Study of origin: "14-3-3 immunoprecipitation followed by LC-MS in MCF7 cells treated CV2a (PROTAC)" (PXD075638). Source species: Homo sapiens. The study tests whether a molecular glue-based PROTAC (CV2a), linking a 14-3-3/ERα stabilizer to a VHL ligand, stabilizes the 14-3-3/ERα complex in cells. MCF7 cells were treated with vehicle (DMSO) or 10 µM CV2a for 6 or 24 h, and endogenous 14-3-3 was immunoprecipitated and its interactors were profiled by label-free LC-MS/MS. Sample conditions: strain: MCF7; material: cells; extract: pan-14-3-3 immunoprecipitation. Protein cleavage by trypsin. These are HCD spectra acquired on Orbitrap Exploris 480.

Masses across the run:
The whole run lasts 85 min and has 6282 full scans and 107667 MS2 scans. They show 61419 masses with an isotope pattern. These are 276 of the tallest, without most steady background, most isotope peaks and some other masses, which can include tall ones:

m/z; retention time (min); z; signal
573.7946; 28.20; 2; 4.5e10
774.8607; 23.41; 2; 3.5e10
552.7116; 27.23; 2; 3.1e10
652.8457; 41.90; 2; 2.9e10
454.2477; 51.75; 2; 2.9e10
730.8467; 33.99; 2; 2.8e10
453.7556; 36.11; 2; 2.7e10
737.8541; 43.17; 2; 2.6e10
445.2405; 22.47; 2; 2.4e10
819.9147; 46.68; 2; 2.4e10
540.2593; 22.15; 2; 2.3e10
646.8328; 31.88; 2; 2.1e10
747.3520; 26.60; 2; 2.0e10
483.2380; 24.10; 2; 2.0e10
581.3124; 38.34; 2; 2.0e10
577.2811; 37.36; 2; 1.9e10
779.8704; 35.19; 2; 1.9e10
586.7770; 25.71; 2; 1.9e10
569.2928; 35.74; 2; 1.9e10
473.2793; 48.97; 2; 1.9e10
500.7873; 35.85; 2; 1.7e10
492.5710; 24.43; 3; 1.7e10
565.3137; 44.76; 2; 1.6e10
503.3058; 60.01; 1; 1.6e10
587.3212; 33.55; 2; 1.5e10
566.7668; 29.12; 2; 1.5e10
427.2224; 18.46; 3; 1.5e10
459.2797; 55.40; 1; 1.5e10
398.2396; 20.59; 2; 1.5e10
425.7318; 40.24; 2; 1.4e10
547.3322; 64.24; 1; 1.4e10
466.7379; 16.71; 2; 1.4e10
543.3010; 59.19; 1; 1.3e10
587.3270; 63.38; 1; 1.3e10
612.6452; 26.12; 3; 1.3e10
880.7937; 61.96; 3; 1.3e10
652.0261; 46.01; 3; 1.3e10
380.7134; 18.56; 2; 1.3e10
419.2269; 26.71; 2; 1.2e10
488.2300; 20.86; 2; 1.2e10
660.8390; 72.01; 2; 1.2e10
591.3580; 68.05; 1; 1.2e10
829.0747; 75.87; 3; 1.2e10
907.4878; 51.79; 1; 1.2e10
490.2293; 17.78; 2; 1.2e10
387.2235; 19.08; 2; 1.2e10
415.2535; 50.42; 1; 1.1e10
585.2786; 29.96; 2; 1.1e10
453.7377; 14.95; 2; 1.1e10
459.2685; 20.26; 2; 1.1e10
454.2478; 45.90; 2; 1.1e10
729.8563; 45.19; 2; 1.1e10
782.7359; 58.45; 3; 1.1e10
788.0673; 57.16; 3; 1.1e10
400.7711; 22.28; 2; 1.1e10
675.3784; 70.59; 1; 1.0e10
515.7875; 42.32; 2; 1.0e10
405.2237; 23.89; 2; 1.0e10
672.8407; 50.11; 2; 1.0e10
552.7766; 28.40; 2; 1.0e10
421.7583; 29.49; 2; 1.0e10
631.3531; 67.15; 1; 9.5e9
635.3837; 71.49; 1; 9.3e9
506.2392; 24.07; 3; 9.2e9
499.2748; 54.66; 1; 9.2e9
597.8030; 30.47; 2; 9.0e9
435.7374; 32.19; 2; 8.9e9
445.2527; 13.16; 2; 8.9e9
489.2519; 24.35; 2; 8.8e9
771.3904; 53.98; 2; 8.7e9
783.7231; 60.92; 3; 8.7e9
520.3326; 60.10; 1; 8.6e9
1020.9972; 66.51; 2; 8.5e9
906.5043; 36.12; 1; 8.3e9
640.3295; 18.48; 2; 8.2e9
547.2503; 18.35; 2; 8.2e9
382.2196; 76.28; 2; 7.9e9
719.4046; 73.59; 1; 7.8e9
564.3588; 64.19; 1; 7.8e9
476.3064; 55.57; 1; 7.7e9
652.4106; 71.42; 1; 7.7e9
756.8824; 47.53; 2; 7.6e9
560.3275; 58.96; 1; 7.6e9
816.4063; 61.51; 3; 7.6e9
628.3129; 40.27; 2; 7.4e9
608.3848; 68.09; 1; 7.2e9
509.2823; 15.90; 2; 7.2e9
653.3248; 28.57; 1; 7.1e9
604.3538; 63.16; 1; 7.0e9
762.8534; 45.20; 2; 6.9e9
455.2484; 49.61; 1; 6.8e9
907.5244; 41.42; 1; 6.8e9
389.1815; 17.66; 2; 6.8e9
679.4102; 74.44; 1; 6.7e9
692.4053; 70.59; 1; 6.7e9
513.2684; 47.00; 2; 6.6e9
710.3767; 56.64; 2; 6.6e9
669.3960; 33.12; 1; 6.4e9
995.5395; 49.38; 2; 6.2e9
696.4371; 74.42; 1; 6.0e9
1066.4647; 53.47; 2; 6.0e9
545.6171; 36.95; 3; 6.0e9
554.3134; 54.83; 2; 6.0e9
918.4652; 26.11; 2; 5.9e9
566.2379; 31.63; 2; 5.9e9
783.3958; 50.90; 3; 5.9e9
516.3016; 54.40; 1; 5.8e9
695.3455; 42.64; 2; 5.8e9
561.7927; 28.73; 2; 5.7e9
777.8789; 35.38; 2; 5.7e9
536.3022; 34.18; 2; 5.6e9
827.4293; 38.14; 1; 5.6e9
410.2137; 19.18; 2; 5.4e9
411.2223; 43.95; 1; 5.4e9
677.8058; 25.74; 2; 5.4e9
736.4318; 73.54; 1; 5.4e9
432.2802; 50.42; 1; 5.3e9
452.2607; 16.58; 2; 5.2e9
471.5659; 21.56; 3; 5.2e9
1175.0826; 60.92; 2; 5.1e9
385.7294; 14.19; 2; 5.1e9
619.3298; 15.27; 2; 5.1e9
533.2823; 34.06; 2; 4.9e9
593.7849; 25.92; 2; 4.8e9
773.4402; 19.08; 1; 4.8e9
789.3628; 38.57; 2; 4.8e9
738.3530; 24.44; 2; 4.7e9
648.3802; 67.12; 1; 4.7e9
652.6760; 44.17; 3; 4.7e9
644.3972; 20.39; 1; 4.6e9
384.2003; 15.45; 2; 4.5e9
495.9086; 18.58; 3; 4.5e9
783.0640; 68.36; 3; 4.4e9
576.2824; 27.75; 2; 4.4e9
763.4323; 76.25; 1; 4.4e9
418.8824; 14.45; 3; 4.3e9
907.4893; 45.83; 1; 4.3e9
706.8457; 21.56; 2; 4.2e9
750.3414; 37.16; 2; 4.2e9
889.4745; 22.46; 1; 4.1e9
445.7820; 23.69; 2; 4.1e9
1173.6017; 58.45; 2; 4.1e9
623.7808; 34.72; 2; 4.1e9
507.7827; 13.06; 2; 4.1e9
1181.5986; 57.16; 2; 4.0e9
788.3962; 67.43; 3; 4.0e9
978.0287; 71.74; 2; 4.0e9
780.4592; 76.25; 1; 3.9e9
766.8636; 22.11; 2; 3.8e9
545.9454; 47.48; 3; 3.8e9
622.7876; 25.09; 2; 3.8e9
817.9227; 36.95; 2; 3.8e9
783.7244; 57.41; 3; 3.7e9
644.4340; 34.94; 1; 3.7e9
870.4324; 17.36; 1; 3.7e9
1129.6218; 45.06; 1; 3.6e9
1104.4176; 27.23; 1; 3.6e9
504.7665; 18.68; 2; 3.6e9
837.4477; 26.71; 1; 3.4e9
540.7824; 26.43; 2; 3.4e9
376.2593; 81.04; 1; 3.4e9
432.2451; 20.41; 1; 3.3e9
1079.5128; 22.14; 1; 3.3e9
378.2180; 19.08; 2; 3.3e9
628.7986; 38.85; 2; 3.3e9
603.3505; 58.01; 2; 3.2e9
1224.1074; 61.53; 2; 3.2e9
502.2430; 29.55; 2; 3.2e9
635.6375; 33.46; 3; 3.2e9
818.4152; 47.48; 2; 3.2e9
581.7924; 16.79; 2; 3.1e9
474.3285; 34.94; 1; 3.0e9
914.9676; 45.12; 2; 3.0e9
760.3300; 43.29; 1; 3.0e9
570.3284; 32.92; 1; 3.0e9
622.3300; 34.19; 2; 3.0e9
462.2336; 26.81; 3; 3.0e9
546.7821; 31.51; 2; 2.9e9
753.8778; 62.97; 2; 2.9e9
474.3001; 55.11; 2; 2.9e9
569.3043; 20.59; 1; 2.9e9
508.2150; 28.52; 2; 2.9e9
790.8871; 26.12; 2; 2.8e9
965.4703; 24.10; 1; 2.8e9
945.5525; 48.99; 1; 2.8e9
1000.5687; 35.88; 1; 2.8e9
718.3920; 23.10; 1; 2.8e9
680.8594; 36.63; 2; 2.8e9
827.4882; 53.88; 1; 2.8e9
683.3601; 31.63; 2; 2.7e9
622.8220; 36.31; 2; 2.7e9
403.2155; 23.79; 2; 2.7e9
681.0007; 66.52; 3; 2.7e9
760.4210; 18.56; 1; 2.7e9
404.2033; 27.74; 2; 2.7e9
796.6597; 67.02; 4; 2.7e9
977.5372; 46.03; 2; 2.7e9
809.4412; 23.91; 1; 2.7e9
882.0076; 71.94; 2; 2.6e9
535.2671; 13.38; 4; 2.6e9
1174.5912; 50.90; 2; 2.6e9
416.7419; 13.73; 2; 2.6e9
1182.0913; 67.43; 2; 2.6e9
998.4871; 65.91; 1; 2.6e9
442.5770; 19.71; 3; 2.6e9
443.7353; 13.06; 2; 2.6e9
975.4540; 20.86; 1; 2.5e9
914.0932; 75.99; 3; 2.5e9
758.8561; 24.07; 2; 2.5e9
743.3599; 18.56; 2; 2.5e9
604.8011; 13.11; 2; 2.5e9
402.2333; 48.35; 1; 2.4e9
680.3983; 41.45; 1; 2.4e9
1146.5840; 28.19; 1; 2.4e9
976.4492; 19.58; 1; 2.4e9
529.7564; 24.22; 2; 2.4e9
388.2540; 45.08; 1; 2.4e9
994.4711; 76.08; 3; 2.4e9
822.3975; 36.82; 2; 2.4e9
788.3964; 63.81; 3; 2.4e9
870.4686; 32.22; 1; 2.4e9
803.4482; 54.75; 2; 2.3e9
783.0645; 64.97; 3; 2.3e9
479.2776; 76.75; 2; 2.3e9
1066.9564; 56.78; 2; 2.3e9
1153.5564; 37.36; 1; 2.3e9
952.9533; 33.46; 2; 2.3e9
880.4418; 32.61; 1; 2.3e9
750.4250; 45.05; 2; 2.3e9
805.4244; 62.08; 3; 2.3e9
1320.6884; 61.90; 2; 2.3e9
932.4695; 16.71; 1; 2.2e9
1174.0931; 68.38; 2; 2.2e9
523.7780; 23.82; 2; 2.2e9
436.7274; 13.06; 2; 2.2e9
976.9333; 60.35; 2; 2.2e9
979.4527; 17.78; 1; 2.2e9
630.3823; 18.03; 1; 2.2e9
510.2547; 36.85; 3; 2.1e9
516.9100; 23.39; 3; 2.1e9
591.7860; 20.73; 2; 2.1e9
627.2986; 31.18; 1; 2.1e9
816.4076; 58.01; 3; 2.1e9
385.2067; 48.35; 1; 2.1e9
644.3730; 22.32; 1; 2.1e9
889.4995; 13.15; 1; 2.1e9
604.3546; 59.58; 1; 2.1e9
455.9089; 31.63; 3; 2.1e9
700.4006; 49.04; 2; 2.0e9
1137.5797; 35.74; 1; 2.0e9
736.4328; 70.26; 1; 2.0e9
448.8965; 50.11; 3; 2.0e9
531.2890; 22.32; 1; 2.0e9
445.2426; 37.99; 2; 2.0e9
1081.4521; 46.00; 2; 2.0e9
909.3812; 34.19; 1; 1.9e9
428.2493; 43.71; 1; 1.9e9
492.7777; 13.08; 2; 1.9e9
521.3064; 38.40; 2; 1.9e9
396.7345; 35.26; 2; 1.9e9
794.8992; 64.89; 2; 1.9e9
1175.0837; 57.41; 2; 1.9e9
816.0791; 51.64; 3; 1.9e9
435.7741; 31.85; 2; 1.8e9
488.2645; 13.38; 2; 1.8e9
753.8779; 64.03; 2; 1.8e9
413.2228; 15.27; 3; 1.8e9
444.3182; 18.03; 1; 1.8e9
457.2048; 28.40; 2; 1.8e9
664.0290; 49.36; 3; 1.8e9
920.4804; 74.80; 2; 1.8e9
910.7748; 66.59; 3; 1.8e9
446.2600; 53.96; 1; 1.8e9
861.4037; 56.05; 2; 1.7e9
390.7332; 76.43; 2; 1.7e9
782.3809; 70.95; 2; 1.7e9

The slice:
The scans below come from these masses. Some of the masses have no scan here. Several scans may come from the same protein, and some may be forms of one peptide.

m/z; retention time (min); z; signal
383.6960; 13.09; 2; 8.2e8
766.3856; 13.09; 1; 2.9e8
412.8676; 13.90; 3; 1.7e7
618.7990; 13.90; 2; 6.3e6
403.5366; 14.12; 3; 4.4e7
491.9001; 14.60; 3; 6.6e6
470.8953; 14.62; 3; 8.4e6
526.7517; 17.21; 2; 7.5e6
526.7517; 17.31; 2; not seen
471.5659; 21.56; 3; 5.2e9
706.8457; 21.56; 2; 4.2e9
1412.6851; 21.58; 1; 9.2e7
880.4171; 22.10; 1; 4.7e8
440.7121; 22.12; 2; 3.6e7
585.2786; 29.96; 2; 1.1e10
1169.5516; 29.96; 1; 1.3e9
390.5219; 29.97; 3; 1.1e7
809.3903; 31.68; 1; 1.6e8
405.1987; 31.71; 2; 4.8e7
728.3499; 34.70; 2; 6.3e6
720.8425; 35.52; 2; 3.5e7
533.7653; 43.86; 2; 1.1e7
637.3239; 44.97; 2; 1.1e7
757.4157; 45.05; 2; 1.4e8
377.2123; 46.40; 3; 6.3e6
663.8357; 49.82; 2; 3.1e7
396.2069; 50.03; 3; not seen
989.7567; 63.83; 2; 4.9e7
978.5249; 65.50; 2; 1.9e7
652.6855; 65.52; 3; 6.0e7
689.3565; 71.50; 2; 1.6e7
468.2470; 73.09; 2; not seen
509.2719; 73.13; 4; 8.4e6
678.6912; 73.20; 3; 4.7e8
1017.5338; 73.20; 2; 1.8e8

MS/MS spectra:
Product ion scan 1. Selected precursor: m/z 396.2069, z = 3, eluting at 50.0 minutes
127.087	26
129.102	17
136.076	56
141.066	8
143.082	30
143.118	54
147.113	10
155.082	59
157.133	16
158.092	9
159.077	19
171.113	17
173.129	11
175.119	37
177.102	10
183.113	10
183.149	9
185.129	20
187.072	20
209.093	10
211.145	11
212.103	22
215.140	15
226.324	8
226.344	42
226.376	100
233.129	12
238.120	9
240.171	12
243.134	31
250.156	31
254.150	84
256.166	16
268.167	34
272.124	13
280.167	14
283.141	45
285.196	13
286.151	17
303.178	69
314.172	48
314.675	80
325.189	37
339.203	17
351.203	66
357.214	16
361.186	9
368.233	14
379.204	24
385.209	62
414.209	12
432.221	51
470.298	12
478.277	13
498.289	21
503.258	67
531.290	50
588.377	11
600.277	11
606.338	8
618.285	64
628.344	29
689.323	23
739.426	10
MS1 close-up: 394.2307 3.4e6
Best match: LEAAIADAEQR (prob. 0.99)
Explained peaks: {"158.092": "y1-NH3", "175.119": "y1", "215.140": "a2", "243.134": "b2", "256.166": "int AAI", "272.124": "int EAA", "286.151": "y2-NH3", "303.178": "y2", "314.172": "b3", "357.214": "a4", "385.209": "b4", "414.209": "y3-H2O", "432.221": "y3", "470.298": "a5", "498.289": "b5", "503.258": "y4", "600.277": "y5-H2O", "618.285": "y5", "689.323": "y6"}

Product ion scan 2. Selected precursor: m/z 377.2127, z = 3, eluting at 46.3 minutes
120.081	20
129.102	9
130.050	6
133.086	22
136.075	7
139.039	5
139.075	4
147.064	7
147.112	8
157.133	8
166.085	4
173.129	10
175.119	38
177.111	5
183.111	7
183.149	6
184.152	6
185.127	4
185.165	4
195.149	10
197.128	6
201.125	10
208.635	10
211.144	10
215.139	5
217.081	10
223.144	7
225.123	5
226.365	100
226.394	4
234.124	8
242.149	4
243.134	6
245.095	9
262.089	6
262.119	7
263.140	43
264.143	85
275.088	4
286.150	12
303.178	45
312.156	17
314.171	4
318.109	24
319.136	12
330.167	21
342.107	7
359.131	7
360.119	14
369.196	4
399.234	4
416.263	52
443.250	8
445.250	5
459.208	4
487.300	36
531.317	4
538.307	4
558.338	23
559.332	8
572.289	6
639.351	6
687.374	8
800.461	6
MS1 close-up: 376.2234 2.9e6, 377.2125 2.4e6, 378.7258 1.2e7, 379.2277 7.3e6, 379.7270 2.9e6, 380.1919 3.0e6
Best match: LSELEAALQR (prob. 0.99)
Explained peaks: {"173.129": "a2", "175.119": "y1", "183.111": "b2-H2O", "201.125": "b2", "208.635": "y3²⁺", "286.150": "y2-NH3", "303.178": "y2", "312.156": "b3-H2O", "314.171": "int LEA", "330.167": "b3", "399.234": "y3-NH3", "416.263": "y3", "443.250": "b4", "459.208": "int SELE", "487.300": "y4", "558.338": "y5", "572.289": "b5", "687.374": "y6", "800.461": "y7"}

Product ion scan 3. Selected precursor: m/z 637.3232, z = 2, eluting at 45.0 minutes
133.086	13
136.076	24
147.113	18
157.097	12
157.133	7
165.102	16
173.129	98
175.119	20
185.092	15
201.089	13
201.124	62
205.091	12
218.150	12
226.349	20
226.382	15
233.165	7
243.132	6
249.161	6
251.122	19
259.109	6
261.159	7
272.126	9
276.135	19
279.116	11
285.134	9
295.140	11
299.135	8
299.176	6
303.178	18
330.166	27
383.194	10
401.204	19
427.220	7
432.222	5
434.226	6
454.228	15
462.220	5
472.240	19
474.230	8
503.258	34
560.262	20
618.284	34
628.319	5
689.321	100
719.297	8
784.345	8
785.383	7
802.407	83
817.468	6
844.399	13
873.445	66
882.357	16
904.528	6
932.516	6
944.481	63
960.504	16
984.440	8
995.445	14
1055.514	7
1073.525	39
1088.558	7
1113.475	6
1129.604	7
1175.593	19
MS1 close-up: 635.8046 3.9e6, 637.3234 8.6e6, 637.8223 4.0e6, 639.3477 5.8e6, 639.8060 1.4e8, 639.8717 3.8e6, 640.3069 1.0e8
Relative to scan 1, the neutral mass is about 87.03 Da heavier. Recurring here: scan 1's y1, y2, y3, y4, y5 and y6. Moved by the same mass: scan 1's b2 to 330.166 (b3 here), b3 to 401.204 (b4 here), b4 to 472.240 (b5 here).
Best match: SLEAAIADAEQR (prob. 0.99)
Explained peaks: {"173.129": "a2", "175.119": "y1", "201.089": "int EA", "201.124": "b2", "243.132": "int LE", "272.126": "int EAA", "303.178": "y2", "330.166": "b3", "383.194": "b4-H2O", "401.204": "b4", "432.222": "y3", "454.228": "b5-H2O", "472.240": "b5", "503.258": "y4", "618.284": "y5", "628.319": "p-H2O²⁺", "689.321": "y6", "785.383": "y7-NH3", "802.407": "y7", "873.445": "y8", "944.481": "y9", "1055.514": "y10-H2O", "1073.525": "y10"}

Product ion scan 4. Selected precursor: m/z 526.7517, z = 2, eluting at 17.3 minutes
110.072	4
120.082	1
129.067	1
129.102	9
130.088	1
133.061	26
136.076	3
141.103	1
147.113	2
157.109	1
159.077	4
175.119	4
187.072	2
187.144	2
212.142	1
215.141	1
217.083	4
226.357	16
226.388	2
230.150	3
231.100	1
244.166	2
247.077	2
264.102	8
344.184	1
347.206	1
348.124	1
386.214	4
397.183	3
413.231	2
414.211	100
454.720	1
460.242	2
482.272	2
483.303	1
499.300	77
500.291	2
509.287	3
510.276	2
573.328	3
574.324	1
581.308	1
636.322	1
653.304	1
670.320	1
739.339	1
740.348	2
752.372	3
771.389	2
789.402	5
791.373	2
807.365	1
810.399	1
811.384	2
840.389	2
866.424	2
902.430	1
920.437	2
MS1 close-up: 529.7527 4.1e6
Best match: TKTEISEMN (prob. 0.99)
Explained peaks: {"133.061": "y1", "212.142": "b2-H2O", "230.150": "b2", "247.077": "y2-NH3", "264.102": "y2", "460.242": "b4", "573.328": "b5", "771.389": "b7-H2O", "789.402": "b7", "902.430": "b8-H2O", "920.437": "b8"}

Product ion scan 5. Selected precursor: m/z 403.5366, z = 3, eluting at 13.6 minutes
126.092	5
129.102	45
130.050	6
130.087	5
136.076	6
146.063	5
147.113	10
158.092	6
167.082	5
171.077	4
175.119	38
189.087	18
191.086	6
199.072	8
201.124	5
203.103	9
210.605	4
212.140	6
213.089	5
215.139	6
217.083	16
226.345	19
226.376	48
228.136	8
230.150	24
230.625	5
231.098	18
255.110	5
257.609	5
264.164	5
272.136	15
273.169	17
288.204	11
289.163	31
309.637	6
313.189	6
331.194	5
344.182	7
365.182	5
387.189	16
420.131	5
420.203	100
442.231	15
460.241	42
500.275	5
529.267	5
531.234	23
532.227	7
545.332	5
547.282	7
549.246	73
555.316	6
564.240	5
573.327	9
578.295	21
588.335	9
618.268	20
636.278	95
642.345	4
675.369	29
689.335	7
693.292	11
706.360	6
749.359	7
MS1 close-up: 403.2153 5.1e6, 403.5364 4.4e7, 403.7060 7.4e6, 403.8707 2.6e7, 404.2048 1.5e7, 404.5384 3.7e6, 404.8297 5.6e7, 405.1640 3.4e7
Relative to scan 4, the neutral mass is about 156.10 Da heavier. The peaks in common include that scan's b2, b4 and b5. Shifted by that mass: that scan's y1 to 289.163 (y2 here), y2 to 420.203 (y3 here).
Best match: TKTEISEMNR (prob. 0.99)
Explained peaks: {"158.092": "y1-NH3", "175.119": "y1", "189.087": "int SE-CO", "199.072": "int SE-H2O", "201.124": "int IS", "203.103": "int TE-CO", "210.605": "y3²⁺", "212.140": "b2-H2O", "213.089": "int TE-H2O", "217.083": "int SE", "230.150": "b2", "230.625": "b4²⁺", "231.098": "int TE", "272.136": "y2-NH3", "289.163": "y2", "309.637": "y5-H2O²⁺", "313.189": "b3-H2O", "331.194": "b3", "344.182": "int TEI", "420.203": "y3", "442.231": "b4-H2O", "460.241": "b4", "531.234": "y4-H2O", "545.332": "a5", "549.246": "y4", "555.316": "b5-H2O", "573.327": "b5", "618.268": "y5-H2O", "636.278": "y5", "642.345": "b6-H2O", "749.359": "y6"}

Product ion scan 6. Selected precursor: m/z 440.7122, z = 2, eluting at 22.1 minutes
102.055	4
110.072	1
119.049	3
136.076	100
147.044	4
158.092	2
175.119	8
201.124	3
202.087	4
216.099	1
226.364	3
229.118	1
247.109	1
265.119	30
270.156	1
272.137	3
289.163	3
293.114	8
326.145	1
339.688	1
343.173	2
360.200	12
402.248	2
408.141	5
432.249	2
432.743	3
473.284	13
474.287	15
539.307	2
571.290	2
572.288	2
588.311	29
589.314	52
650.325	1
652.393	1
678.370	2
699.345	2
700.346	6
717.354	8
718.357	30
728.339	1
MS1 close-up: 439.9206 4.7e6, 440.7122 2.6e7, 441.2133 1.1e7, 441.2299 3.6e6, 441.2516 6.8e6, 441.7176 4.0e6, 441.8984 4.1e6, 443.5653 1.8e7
Best match: YEDIANR (prob. 0.99)
Explained peaks: {"102.055": "imm. E", "136.076": "imm. Y", "158.092": "y1-NH3", "175.119": "y1", "201.124": "int DI-CO", "229.118": "int DI", "265.119": "a2", "272.137": "y2-NH3", "289.163": "y2", "293.114": "b2", "343.173": "y3-NH3", "360.200": "y3", "408.141": "b3", "473.284": "y4", "571.290": "y5-NH3", "588.311": "y5", "699.345": "y6-H2O", "717.354": "y6"}

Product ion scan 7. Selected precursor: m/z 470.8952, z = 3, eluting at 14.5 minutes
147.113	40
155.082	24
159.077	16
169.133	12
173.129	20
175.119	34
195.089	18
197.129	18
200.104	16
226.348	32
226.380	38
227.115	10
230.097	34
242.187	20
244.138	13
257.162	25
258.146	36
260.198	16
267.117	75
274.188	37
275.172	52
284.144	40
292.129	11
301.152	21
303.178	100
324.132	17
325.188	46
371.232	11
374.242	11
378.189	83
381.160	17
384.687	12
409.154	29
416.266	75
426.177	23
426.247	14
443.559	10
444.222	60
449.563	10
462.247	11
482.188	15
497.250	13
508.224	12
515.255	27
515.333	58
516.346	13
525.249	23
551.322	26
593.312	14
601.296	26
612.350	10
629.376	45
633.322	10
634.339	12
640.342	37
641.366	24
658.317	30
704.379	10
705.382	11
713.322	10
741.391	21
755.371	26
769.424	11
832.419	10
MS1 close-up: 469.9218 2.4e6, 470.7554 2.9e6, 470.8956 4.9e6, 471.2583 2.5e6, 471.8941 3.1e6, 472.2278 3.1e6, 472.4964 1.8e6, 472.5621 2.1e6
Best match: SRAEAES(-18.01)M(+15.99)YQIK (prob. 0.20); alternatively SRAEAE(-18.01)SM(+15.99)YQIK (prob. 0.15)
Explained peaks (best match): {"147.113": "y1", "227.115": "b2-NH3", "242.187": "y2-H2O", "244.138": "b2", "260.198": "y2", "371.232": "y3-NH3", "444.222": "b4", "449.563": "p-CH4SO³⁺", "497.250": "b5-H2O", "515.255": "b5", "551.322": "y4", "713.322": "b7", "832.419": "y7-CH4SO"}

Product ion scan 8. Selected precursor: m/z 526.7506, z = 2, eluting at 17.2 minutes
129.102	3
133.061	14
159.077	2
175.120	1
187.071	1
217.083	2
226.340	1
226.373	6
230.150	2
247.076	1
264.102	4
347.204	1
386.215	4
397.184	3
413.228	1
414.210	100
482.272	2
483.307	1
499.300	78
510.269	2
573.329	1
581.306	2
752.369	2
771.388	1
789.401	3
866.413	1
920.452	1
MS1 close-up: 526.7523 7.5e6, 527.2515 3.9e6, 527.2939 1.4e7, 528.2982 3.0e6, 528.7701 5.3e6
The same precursor as scan 4 and at about the same time. Recurring here: scan 4's b2, b5, b7, b8, y1 and y2.
Best match: TKTEISEMN (prob. 0.80)
Explained peaks: {"133.061": "y1", "230.150": "b2", "247.076": "y2-NH3", "264.102": "y2", "573.329": "b5", "771.388": "b7-H2O", "789.401": "b7", "920.452": "b8"}

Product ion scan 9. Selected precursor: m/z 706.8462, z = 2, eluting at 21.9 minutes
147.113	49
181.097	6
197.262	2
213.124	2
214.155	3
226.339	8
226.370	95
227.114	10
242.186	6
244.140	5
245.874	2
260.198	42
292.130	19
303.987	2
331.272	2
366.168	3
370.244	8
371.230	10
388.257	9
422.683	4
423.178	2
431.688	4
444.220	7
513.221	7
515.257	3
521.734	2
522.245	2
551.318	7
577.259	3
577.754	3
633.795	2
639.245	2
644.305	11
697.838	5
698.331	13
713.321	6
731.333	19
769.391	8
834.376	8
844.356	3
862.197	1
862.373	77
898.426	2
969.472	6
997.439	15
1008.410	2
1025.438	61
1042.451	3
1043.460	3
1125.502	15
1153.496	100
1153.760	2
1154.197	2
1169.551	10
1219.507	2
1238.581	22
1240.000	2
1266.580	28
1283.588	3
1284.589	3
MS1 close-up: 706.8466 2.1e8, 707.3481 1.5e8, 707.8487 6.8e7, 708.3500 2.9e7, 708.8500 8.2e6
Best match: SRAEAESMYQIK (prob. 0.99)
Explained peaks: {"147.113": "y1", "227.114": "b2-NH3", "242.186": "y2-H2O", "244.140": "b2", "260.198": "y2", "292.130": "int YQ", "366.168": "b7²⁺", "370.244": "y3-H2O", "371.230": "y3-NH3", "388.257": "y3", "422.683": "b8-H2O²⁺", "423.178": "b8-NH3²⁺", "431.688": "b8²⁺", "444.220": "b4", "513.221": "b9²⁺", "515.257": "b5", "551.318": "y4", "633.795": "b11²⁺", "644.305": "b6", "697.838": "p-H2O²⁺", "698.331": "p-NH3²⁺", "713.321": "b7-H2O", "731.333": "b7", "769.391": "y6", "834.376": "a8", "844.356": "b8-H2O", "862.373": "b8", "898.426": "y7", "969.472": "y8", "997.439": "a9", "1008.410": "b9-NH3", "1025.438": "b9", "1125.502": "a10", "1153.496": "b10", "1169.551": "y10", "1238.581": "a11", "1266.580": "b11"}

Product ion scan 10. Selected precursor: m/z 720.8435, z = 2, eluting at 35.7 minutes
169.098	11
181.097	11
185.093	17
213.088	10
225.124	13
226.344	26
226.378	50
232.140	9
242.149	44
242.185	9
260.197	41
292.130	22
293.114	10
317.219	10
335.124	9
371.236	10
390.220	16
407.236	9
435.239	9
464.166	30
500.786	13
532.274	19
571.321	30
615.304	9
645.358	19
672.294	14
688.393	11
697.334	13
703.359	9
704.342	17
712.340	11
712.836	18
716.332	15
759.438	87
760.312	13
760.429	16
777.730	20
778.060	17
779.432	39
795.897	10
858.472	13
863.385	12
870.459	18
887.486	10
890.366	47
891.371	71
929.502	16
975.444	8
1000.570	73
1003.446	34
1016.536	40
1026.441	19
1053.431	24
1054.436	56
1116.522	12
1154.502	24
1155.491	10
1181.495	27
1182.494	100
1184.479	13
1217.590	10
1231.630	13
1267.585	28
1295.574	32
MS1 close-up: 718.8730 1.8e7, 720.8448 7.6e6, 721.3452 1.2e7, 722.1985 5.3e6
Best match: S(+27.99)RAEAESMYQIK (prob. 0.20); alternatively (+27.99)-SRAEAESMYQIK (prob. 0.05)
Explained peaks (best match): {"242.185": "y2-H2O", "260.197": "y2", "672.294": "b6", "890.366": "b8", "1053.431": "b9", "1181.495": "b10"}

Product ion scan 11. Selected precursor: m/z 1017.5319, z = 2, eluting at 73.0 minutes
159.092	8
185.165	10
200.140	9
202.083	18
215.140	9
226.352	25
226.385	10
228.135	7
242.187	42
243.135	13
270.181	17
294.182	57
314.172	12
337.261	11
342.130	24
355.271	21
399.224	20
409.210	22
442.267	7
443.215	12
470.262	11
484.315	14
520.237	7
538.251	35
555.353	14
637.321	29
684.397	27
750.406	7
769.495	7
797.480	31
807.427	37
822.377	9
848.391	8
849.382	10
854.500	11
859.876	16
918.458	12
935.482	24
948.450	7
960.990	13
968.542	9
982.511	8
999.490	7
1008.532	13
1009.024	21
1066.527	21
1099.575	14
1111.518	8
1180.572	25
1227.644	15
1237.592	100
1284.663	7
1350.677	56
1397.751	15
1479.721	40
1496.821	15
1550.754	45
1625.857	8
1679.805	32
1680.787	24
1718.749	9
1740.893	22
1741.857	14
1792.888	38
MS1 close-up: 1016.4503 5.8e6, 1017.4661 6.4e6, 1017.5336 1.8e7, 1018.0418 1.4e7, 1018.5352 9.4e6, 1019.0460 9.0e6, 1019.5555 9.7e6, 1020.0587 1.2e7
Best match: LKLEAELGNMQGLVEDFK (prob. 0.99)
Explained peaks: {"215.140": "int LE-CO", "242.187": "b2", "243.135": "int LE", "270.181": "int GLV", "294.182": "y2", "314.172": "int LEA", "337.261": "b3-H2O", "355.271": "b3", "399.224": "int GLVE", "409.210": "y3", "442.267": "int KLEA", "443.215": "int LEAE", "484.315": "b4", "520.237": "y4-H2O", "538.251": "y4", "555.353": "b5", "637.321": "y5", "684.397": "b6", "750.406": "y6", "797.480": "b7", "807.427": "y7", "854.500": "b8", "918.458": "y8-NH3", "935.482": "y8", "960.990": "y17²⁺", "968.542": "b9", "1008.532": "p-H2O²⁺", "1009.024": "p-NH3²⁺", "1066.527": "y9", "1099.575": "b10", "1180.572": "y10", "1227.644": "b11", "1237.592": "y11", "1284.663": "b12", "1350.677": "y12", "1397.751": "b13", "1479.721": "y13", "1496.821": "b14", "1550.754": "y14", "1625.857": "b15", "1679.805": "y15", "1740.893": "b16", "1792.888": "y16"}

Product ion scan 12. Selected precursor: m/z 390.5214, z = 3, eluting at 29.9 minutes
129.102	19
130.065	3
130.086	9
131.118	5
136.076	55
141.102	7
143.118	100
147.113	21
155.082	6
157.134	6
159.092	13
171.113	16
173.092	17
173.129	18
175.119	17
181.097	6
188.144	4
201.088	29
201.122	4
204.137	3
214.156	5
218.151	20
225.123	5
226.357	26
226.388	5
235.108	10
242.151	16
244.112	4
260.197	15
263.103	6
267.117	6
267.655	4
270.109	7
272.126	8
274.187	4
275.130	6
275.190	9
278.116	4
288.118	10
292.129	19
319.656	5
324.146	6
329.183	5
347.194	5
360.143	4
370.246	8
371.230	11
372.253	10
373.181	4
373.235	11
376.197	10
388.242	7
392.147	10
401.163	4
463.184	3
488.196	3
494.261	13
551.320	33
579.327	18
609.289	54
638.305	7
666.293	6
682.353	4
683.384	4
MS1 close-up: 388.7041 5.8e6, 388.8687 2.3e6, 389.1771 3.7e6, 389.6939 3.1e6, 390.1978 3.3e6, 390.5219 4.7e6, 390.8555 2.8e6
Relative to scan 9, the neutral mass is about 243.14 Da lighter. Shared peaks include that scan's y1, y2 and y4. Shifted by that mass: scan 9's b4 to 201.088 (b2 here), b5 to 272.126 (b3 here), b6 to 401.163 (b4 here), b7 to 488.196 (b5 here).
Best match: AEAESMYQIK (prob. 0.99)
Explained peaks: {"129.102": "y1-H2O", "130.086": "y1-NH3", "136.076": "imm. Y", "147.113": "y1", "173.092": "a2", "201.088": "b2", "260.197": "y2", "270.109": "int AES-H2O", "272.126": "b3", "288.118": "int AES", "370.246": "y3-H2O", "371.230": "y3-NH3", "376.197": "y6-H2O²⁺", "401.163": "b4", "488.196": "b5", "551.320": "y4", "682.353": "y5"}

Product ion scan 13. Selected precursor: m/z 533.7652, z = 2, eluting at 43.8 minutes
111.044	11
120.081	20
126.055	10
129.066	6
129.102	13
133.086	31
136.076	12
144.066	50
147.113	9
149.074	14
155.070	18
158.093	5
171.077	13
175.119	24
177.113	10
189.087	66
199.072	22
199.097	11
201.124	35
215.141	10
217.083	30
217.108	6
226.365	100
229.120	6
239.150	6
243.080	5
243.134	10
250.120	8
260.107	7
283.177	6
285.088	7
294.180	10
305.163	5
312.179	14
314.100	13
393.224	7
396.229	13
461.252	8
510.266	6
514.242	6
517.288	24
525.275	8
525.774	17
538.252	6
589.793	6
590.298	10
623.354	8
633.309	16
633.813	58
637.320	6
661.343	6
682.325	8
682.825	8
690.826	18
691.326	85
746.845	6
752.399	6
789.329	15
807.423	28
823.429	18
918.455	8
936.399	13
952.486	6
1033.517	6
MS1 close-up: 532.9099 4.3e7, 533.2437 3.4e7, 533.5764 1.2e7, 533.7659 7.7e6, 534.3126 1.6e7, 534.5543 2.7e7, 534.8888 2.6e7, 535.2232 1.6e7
Against scan 11, this peptide measures about 967.53 Da lighter. The peaks in common include scan 11's y2, y4, y5 and y7. Moved by the same mass: scan 11's b11 to 260.107 (b2 here).
Best match: MQGLVEDFK (prob. 0.80)
Explained peaks: {"120.081": "imm. F", "129.102": "y1-H2O", "147.113": "y1", "243.080": "b2-NH3", "260.107": "b2", "294.180": "y2", "538.252": "y4", "637.320": "y5", "807.423": "y7", "918.455": "y8-NH3"}

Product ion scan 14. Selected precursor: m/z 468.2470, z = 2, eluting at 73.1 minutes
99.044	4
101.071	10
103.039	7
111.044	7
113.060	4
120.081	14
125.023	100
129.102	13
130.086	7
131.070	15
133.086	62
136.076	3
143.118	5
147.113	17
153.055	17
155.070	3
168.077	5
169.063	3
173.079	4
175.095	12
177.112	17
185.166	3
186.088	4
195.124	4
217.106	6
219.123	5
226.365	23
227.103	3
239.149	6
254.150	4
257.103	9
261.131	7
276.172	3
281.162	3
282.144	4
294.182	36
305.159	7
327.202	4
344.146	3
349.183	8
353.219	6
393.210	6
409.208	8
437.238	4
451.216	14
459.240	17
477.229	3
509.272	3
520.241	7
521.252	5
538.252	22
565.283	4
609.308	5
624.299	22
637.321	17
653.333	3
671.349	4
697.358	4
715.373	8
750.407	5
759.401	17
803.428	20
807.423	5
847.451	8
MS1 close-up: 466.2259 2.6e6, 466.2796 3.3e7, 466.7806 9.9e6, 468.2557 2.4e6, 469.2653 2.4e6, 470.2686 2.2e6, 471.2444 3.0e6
Against scan 11, the neutral mass is about 1098.57 Da lighter. The peaks in common include that scan's y2, y3, y4, y5, y6 and y7. Moved by the same mass: that scan's b12 to 186.088 (b2 here).
Best match: QGLVEDFK (prob. 0.99)
Explained peaks: {"101.071": "a1", "120.081": "imm. F", "129.102": "y1-H2O", "130.086": "y1-NH3", "147.113": "y1", "168.077": "b2-H2O", "169.063": "b2-NH3", "186.088": "b2", "276.172": "y2-H2O", "281.162": "b3-H2O", "282.144": "b3-NH3", "294.182": "y2", "344.146": "int VED", "409.208": "y3", "459.240": "p-H2O²⁺", "509.272": "b5-H2O", "520.241": "y4-H2O", "538.252": "y4", "624.299": "b6-H2O", "637.321": "y5", "750.407": "y6", "807.423": "y7"}

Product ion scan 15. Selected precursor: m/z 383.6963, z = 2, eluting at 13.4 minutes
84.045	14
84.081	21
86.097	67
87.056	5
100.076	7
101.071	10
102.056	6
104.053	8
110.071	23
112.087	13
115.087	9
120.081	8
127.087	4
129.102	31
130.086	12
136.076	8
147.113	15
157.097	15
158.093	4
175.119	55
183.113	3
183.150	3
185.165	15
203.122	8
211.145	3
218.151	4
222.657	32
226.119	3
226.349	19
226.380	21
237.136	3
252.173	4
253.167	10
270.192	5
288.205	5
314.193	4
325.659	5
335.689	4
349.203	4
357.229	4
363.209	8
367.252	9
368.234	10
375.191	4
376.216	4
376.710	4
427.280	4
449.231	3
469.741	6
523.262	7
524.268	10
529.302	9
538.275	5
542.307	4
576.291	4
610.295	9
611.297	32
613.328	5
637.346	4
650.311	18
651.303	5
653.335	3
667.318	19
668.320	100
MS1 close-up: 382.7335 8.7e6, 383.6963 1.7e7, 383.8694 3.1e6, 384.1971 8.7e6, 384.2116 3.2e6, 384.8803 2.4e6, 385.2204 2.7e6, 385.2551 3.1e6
Best match: VGSSNFR (prob. 0.98)
Explained peaks: {"87.056": "imm. N", "112.087": "imm. R-NH3", "120.081": "imm. F", "129.102": "a2", "157.097": "b2", "158.093": "y1-NH3", "175.119": "y1", "226.119": "b3-H2O", "523.262": "y4", "610.295": "y5", "667.318": "y6"}

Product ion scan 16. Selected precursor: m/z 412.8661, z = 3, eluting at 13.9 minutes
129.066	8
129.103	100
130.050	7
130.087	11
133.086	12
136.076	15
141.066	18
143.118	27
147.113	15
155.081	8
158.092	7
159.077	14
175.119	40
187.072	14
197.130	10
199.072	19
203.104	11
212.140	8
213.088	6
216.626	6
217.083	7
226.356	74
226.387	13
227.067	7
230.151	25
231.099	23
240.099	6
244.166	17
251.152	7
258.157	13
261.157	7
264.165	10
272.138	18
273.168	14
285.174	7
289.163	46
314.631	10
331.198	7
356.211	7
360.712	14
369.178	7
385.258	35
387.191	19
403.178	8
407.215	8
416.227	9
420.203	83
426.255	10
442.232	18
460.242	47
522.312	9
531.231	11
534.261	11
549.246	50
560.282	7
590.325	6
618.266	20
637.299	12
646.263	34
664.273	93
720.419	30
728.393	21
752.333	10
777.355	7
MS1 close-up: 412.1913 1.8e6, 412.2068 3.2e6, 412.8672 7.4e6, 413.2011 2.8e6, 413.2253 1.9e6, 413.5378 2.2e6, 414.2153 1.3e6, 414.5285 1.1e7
Relative to scan 5, the neutral mass is about 27.99 Da heavier. Shared peaks include that scan's b2, b3, b4, y1, y2, y3 and y4. Shifted by that mass: that scan's y5 to 664.273, y6 to 777.355.
Best match: TKTEIS(+27.99)EMNR (prob. 0.90)
Explained peaks: {"158.092": "y1-NH3", "175.119": "y1", "203.104": "int TE-CO", "212.140": "b2-H2O", "213.088": "int TE-H2O", "230.151": "b2", "231.099": "int TE", "272.138": "y2-NH3", "289.163": "y2", "331.198": "b3", "403.178": "y3-NH3", "420.203": "y3", "442.232": "b4-H2O", "460.242": "b4", "531.231": "y4-H2O", "549.246": "y4", "646.263": "y5-H2O", "664.273": "y5", "777.355": "y6"}

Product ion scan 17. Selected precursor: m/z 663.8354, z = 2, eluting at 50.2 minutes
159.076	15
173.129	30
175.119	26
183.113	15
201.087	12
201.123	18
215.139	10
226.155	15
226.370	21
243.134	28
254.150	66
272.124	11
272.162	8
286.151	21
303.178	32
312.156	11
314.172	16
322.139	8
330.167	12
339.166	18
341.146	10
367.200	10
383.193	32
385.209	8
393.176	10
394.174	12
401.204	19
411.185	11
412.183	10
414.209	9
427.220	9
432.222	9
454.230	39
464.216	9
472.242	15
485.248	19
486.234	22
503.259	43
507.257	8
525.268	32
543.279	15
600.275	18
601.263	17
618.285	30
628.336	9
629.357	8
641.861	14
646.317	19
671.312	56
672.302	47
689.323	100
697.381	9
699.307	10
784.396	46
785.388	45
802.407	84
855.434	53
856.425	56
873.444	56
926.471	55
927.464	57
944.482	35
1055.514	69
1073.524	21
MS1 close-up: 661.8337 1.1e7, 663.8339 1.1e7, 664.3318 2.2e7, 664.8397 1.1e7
Compared with scan 3, this peptide measures about 53.02 Da heavier. The peaks in common include scan 3's y1, y2, y3 and y4. Moved by the same mass: that scan's y5 to 671.312 (y6 here), y7 to 855.434 (y8 here), y8 to 926.471 (y9 here).
Best match: ASLEAAIAD(-18.01)AEQR (prob. 0.60); alternatively ASLE(-18.01)AAIADAEQR (prob. 0.10); alternatively ASLEAAIADAE(-18.01)QR (prob. 0.05)
Explained peaks (best match): {"159.076": "b2", "173.129": "int SL-CO", "175.119": "y1", "183.113": "int SL-H2O", "201.087": "int EA", "201.123": "int SL", "215.139": "int LE-CO", "243.134": "int LE", "254.150": "b3-H2O", "272.124": "int EAA", "272.162": "b3", "286.151": "y2-NH3", "303.178": "y2", "312.156": "int SLE-H2O", "314.172": "int LEA", "330.167": "int SLE", "383.193": "b4-H2O", "385.209": "int LEAA", "401.204": "b4", "414.209": "y3-H2O", "432.222": "y3", "454.230": "b5-H2O", "472.242": "b5", "485.248": "y4-H2O", "486.234": "y4-NH3", "503.259": "y4", "525.268": "b6-H2O", "543.279": "b6", "600.275": "y5", "671.312": "y6", "784.396": "y7", "855.434": "y8", "926.471": "y9", "1055.514": "y10"}

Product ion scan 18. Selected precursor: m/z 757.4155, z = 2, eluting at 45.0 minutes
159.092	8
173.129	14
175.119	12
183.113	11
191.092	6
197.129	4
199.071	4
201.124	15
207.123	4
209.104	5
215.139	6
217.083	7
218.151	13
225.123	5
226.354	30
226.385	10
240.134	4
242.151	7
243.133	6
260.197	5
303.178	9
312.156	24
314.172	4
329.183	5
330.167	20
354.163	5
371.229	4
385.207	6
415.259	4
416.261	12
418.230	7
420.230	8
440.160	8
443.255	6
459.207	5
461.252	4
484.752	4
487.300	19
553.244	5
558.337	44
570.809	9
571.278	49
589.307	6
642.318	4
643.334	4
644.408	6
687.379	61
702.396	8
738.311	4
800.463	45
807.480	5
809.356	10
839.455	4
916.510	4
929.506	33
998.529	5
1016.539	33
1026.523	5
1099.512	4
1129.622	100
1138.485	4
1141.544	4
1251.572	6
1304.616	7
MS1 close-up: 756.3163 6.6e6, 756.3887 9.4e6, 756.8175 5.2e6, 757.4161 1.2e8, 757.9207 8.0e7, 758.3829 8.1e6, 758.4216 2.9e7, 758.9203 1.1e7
Against scan 2, the neutral mass is about 384.20 Da heavier. Shared peaks include scan 2's y1, y2, y3, y4, y5, y6 and y7.
Best match: ANAKLSELEAALQR (prob. 0.90)
Explained peaks: {"173.129": "int LS-CO", "175.119": "y1", "183.113": "int LS-H2O", "199.071": "int SE-H2O", "201.124": "int LS", "215.139": "int EL-CO", "217.083": "int SE", "225.123": "int EL-H2O", "242.151": "int LQ", "243.133": "int EL", "303.178": "y2", "312.156": "int LSE-H2O", "314.172": "int LEA", "330.167": "int LSE", "385.207": "int LEAA", "416.261": "y3", "459.207": "int SELE", "487.300": "y4", "558.337": "y5", "687.379": "y6", "800.463": "y7", "929.506": "y8", "998.529": "y9-H2O", "1016.539": "y9", "1129.622": "y10"}

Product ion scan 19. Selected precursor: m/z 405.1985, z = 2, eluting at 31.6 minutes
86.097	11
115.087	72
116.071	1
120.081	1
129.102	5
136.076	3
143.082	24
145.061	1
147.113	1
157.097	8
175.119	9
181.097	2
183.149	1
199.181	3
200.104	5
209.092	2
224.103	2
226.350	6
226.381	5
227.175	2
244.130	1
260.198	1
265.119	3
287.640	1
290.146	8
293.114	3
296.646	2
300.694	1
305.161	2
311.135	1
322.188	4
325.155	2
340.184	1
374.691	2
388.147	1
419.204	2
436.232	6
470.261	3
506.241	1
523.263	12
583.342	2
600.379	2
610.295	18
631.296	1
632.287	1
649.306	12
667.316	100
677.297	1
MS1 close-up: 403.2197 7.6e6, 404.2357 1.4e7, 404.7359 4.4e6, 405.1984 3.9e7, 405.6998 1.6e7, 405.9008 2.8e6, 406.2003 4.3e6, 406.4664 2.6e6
Against scan 15, this peptide measures about 43.00 Da heavier. Shared peaks include scan 15's y1, y4, y5 and y6. Moved by the same mass: that scan's b2 to 200.104.
Best match: (+43.01)-VGSSNFR (prob. 0.85)
Explained peaks: {"115.087": "a1", "120.081": "imm. F", "143.082": "b1", "145.061": "int GS", "175.119": "y1", "200.104": "b2", "296.646": "y5-H2O²⁺", "305.161": "y2-NH3", "322.188": "y2", "325.155": "y6-H2O²⁺", "419.204": "y3-NH3", "436.232": "y3", "506.241": "y4-NH3", "523.263": "y4", "610.295": "y5", "649.306": "y6-H2O", "667.316": "y6"}

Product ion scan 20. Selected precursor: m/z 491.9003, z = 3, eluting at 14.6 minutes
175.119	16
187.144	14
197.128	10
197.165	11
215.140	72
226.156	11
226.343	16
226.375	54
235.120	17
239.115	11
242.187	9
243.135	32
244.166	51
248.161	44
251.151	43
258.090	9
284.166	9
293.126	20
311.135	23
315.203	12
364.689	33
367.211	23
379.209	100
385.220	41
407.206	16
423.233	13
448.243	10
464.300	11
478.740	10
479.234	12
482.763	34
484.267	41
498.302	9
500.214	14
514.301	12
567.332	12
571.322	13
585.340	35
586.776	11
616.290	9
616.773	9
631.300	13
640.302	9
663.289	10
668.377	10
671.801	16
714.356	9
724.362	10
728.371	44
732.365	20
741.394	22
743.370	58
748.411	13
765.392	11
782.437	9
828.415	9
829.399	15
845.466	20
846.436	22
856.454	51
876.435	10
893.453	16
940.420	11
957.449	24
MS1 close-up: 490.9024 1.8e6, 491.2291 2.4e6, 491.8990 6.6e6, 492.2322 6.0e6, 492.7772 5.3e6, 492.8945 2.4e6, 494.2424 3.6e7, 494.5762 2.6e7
Best match: LES(-18.01)GMQNM(+15.99)SIHTK (prob. 0.85)
Explained peaks: {"215.140": "a2", "243.135": "b2", "248.161": "y2", "258.090": "int S(-18.01)GM", "284.166": "a3", "367.211": "y3-H2O", "385.220": "y3", "478.740": "y8-H2O²⁺", "479.234": "y8-NH3²⁺", "498.302": "y4", "500.214": "b5", "567.332": "y5-H2O", "585.340": "y5", "616.290": "y11²⁺", "668.377": "y6-CH4SO", "671.801": "y12-H2O²⁺", "714.356": "y6-H2O", "732.365": "y6", "828.415": "y7-H2O", "829.399": "y7-NH3", "957.449": "y8-NH3"}

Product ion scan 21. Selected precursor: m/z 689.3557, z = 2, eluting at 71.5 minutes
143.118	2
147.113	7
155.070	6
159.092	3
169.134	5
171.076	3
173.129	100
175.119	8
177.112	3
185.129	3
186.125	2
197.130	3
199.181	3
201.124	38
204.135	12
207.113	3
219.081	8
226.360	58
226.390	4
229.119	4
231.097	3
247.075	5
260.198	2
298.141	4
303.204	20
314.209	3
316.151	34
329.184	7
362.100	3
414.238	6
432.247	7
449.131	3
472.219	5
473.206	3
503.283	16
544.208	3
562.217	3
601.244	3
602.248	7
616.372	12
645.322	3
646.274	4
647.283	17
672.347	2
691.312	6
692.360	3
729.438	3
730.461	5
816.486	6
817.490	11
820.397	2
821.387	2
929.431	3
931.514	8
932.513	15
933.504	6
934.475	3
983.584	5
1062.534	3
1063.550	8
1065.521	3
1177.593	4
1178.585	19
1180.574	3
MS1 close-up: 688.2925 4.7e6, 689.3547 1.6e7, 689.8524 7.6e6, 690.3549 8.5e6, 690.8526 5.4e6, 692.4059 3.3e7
Best match: SLDMDSIIAEVK(+57.02) (prob. 0.40)
Explained peaks: {"173.129": "a2", "185.129": "int IA", "186.125": "y1-H2O", "201.124": "b2", "204.135": "y1", "219.081": "int DM-CO", "229.119": "int LD", "247.075": "int DM", "298.141": "b3-H2O", "303.204": "y2", "314.209": "int SII", "316.151": "b3", "362.100": "int DMD", "414.238": "y3-H2O", "432.247": "y3", "503.283": "y4", "544.208": "b5-H2O", "562.217": "b5", "616.372": "y5", "816.486": "y7", "931.514": "y8", "1177.593": "y10"}

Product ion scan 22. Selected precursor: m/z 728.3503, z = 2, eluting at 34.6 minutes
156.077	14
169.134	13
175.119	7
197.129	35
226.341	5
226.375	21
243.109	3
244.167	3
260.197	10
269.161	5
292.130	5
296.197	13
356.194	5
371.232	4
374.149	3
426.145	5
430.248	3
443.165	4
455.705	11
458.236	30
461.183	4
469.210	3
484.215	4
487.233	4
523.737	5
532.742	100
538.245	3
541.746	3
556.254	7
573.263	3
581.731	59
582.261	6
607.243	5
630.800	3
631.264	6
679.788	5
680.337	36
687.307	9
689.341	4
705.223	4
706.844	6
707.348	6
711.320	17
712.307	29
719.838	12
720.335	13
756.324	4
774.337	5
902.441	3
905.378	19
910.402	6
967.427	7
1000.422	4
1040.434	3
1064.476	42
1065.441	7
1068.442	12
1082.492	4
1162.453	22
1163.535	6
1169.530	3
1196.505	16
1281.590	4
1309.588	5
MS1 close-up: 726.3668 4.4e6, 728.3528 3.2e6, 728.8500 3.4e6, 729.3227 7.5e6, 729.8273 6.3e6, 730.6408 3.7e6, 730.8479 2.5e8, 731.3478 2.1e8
Best match: no peptide assigned

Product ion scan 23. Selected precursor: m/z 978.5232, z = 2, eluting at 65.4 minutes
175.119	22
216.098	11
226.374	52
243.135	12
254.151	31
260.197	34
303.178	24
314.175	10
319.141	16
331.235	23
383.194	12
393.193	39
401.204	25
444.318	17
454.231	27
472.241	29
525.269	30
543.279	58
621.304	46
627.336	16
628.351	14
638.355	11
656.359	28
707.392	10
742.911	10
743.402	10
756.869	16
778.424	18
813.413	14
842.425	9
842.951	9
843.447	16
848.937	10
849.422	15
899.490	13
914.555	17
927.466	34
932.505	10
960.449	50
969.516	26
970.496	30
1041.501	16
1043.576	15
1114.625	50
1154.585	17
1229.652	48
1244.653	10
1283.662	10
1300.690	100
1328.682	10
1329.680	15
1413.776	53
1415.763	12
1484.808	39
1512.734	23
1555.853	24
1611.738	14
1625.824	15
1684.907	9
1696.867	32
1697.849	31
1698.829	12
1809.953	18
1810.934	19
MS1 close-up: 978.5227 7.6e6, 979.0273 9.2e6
Against scan 3, this peptide measures about 682.40 Da heavier. Moved by the same mass: scan 3's y3 to 1114.625 (y10 here), y5 to 1300.690 (y12 here), y7 to 1484.808 (y14 here), y8 to 1555.853 (y15 here).
Best match: ASLEAAIADAEQRGELAIK (prob. 0.99)
Explained peaks: {"243.135": "int LE", "254.151": "b3-H2O", "260.197": "y2", "314.175": "int LEA", "331.235": "y3", "383.194": "b4-H2O", "401.204": "b4", "444.318": "y4", "454.231": "b5-H2O", "472.241": "b5", "525.269": "b6-H2O", "543.279": "b6", "638.355": "b7-H2O", "656.359": "b7", "707.392": "y13²⁺", "742.911": "y14²⁺", "756.869": "b15²⁺", "778.424": "y15²⁺", "813.413": "b16²⁺", "842.425": "b9", "842.951": "y16²⁺", "843.447": "y16²⁺ iso1", "848.937": "b17²⁺", "899.490": "y17²⁺", "914.555": "y8", "969.516": "p-H2O²⁺", "1043.576": "y9", "1114.625": "y10", "1229.652": "y11", "1283.662": "y12-NH3", "1300.690": "y12", "1413.776": "y13", "1484.808": "y14", "1512.734": "b15", "1555.853": "y15", "1625.824": "b16", "1684.907": "y16", "1696.867": "b17", "1809.953": "b18"}

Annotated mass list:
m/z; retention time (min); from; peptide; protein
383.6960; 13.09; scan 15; VGSSNFR; KRT8 (or a close relative)
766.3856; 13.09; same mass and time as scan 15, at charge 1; VGSSNFR; KRT8 (or a close relative)
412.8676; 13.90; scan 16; TKTEIS(+27.99)EMNR; KRT8 (or a close relative)
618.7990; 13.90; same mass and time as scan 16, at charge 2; TKTEIS(+27.99)EMNR; KRT8 (or a close relative)
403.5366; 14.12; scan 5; TKTEISEMNR; KRT8 (or a close relative)
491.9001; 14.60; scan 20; LES(-18.01)GMQNM(+15.99)SIHTK; KRT8 (or a close relative)
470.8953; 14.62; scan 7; SRAEAES(-18.01)M(+15.99)YQIK (only a guess); KRT8 (or a close relative), if the peptide is right
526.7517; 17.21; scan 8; TKTEISEMN (uncertain); KRT8 (or a close relative), if the peptide is right
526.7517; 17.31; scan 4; TKTEISEMN; KRT8 (or a close relative)
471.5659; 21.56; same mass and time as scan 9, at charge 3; SRAEAESMYQIK; KRT8 (or a close relative)
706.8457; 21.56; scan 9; SRAEAESMYQIK; KRT8 (or a close relative)
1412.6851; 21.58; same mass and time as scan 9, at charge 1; SRAEAESMYQIK; KRT8 (or a close relative)
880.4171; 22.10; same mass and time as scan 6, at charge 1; YEDIANR; KRT8 (or a close relative)
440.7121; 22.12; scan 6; YEDIANR; KRT8 (or a close relative)
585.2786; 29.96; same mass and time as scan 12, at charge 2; AEAESMYQIK; KRT8 (or a close relative)
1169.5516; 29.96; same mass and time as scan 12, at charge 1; AEAESMYQIK; KRT8 (or a close relative)
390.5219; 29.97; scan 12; AEAESMYQIK; KRT8 (or a close relative)
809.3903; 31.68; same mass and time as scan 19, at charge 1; (+43.01)-VGSSNFR; KRT8 (or a close relative)
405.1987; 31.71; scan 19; (+43.01)-VGSSNFR; KRT8 (or a close relative)
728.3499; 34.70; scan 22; not assigned; -
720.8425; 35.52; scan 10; S(+27.99)RAEAESMYQIK (only a guess); KRT8 (or a close relative), if the peptide is right
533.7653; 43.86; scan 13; MQGLVEDFK (uncertain); KRT8 (or a close relative), if the peptide is right
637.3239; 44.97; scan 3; SLEAAIADAEQR; KRT8 (or a close relative)
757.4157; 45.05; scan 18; ANAKLSELEAALQR; KRT8 (or a close relative)
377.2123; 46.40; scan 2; LSELEAALQR; KRT8 (or a close relative)
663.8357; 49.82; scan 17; ASLEAAIAD(-18.01)AEQR (uncertain); KRT8 (or a close relative), if the peptide is right
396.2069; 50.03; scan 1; LEAAIADAEQR; KRT8 (or a close relative)
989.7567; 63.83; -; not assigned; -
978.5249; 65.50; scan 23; ASLEAAIADAEQRGELAIK; KRT8 (or a close relative)
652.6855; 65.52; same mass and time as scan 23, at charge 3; ASLEAAIADAEQRGELAIK; KRT8 (or a close relative)
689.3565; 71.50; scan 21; SLDMDSIIAEVK(+57.02) (only a guess); KRT8 (or a close relative), if the peptide is right
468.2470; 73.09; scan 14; QGLVEDFK; KRT8 (or a close relative)
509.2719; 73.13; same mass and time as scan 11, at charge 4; LKLEAELGNMQGLVEDFK; KRT8 (or a close relative)
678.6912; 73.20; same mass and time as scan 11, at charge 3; LKLEAELGNMQGLVEDFK; KRT8 (or a close relative)
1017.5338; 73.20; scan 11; LKLEAELGNMQGLVEDFK; KRT8 (or a close relative)

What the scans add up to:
- Scans 1, 2, 3, 4, 5, 6, 9, 11, 12, 14, 15, 16, 18, 19, 20 and 23: 14 peptides of Keratin, type II cytoskeletal 8 (KRT8, P05787). These scans cover residues 41-47, 159-176, 267-285, 303-312, 329-347, 349-362 and 402-414 of its 483 residues. 1 of the peptides could also come from a close relative. Scans 7, 8, 10, 13, 17 and 21 may belong here too.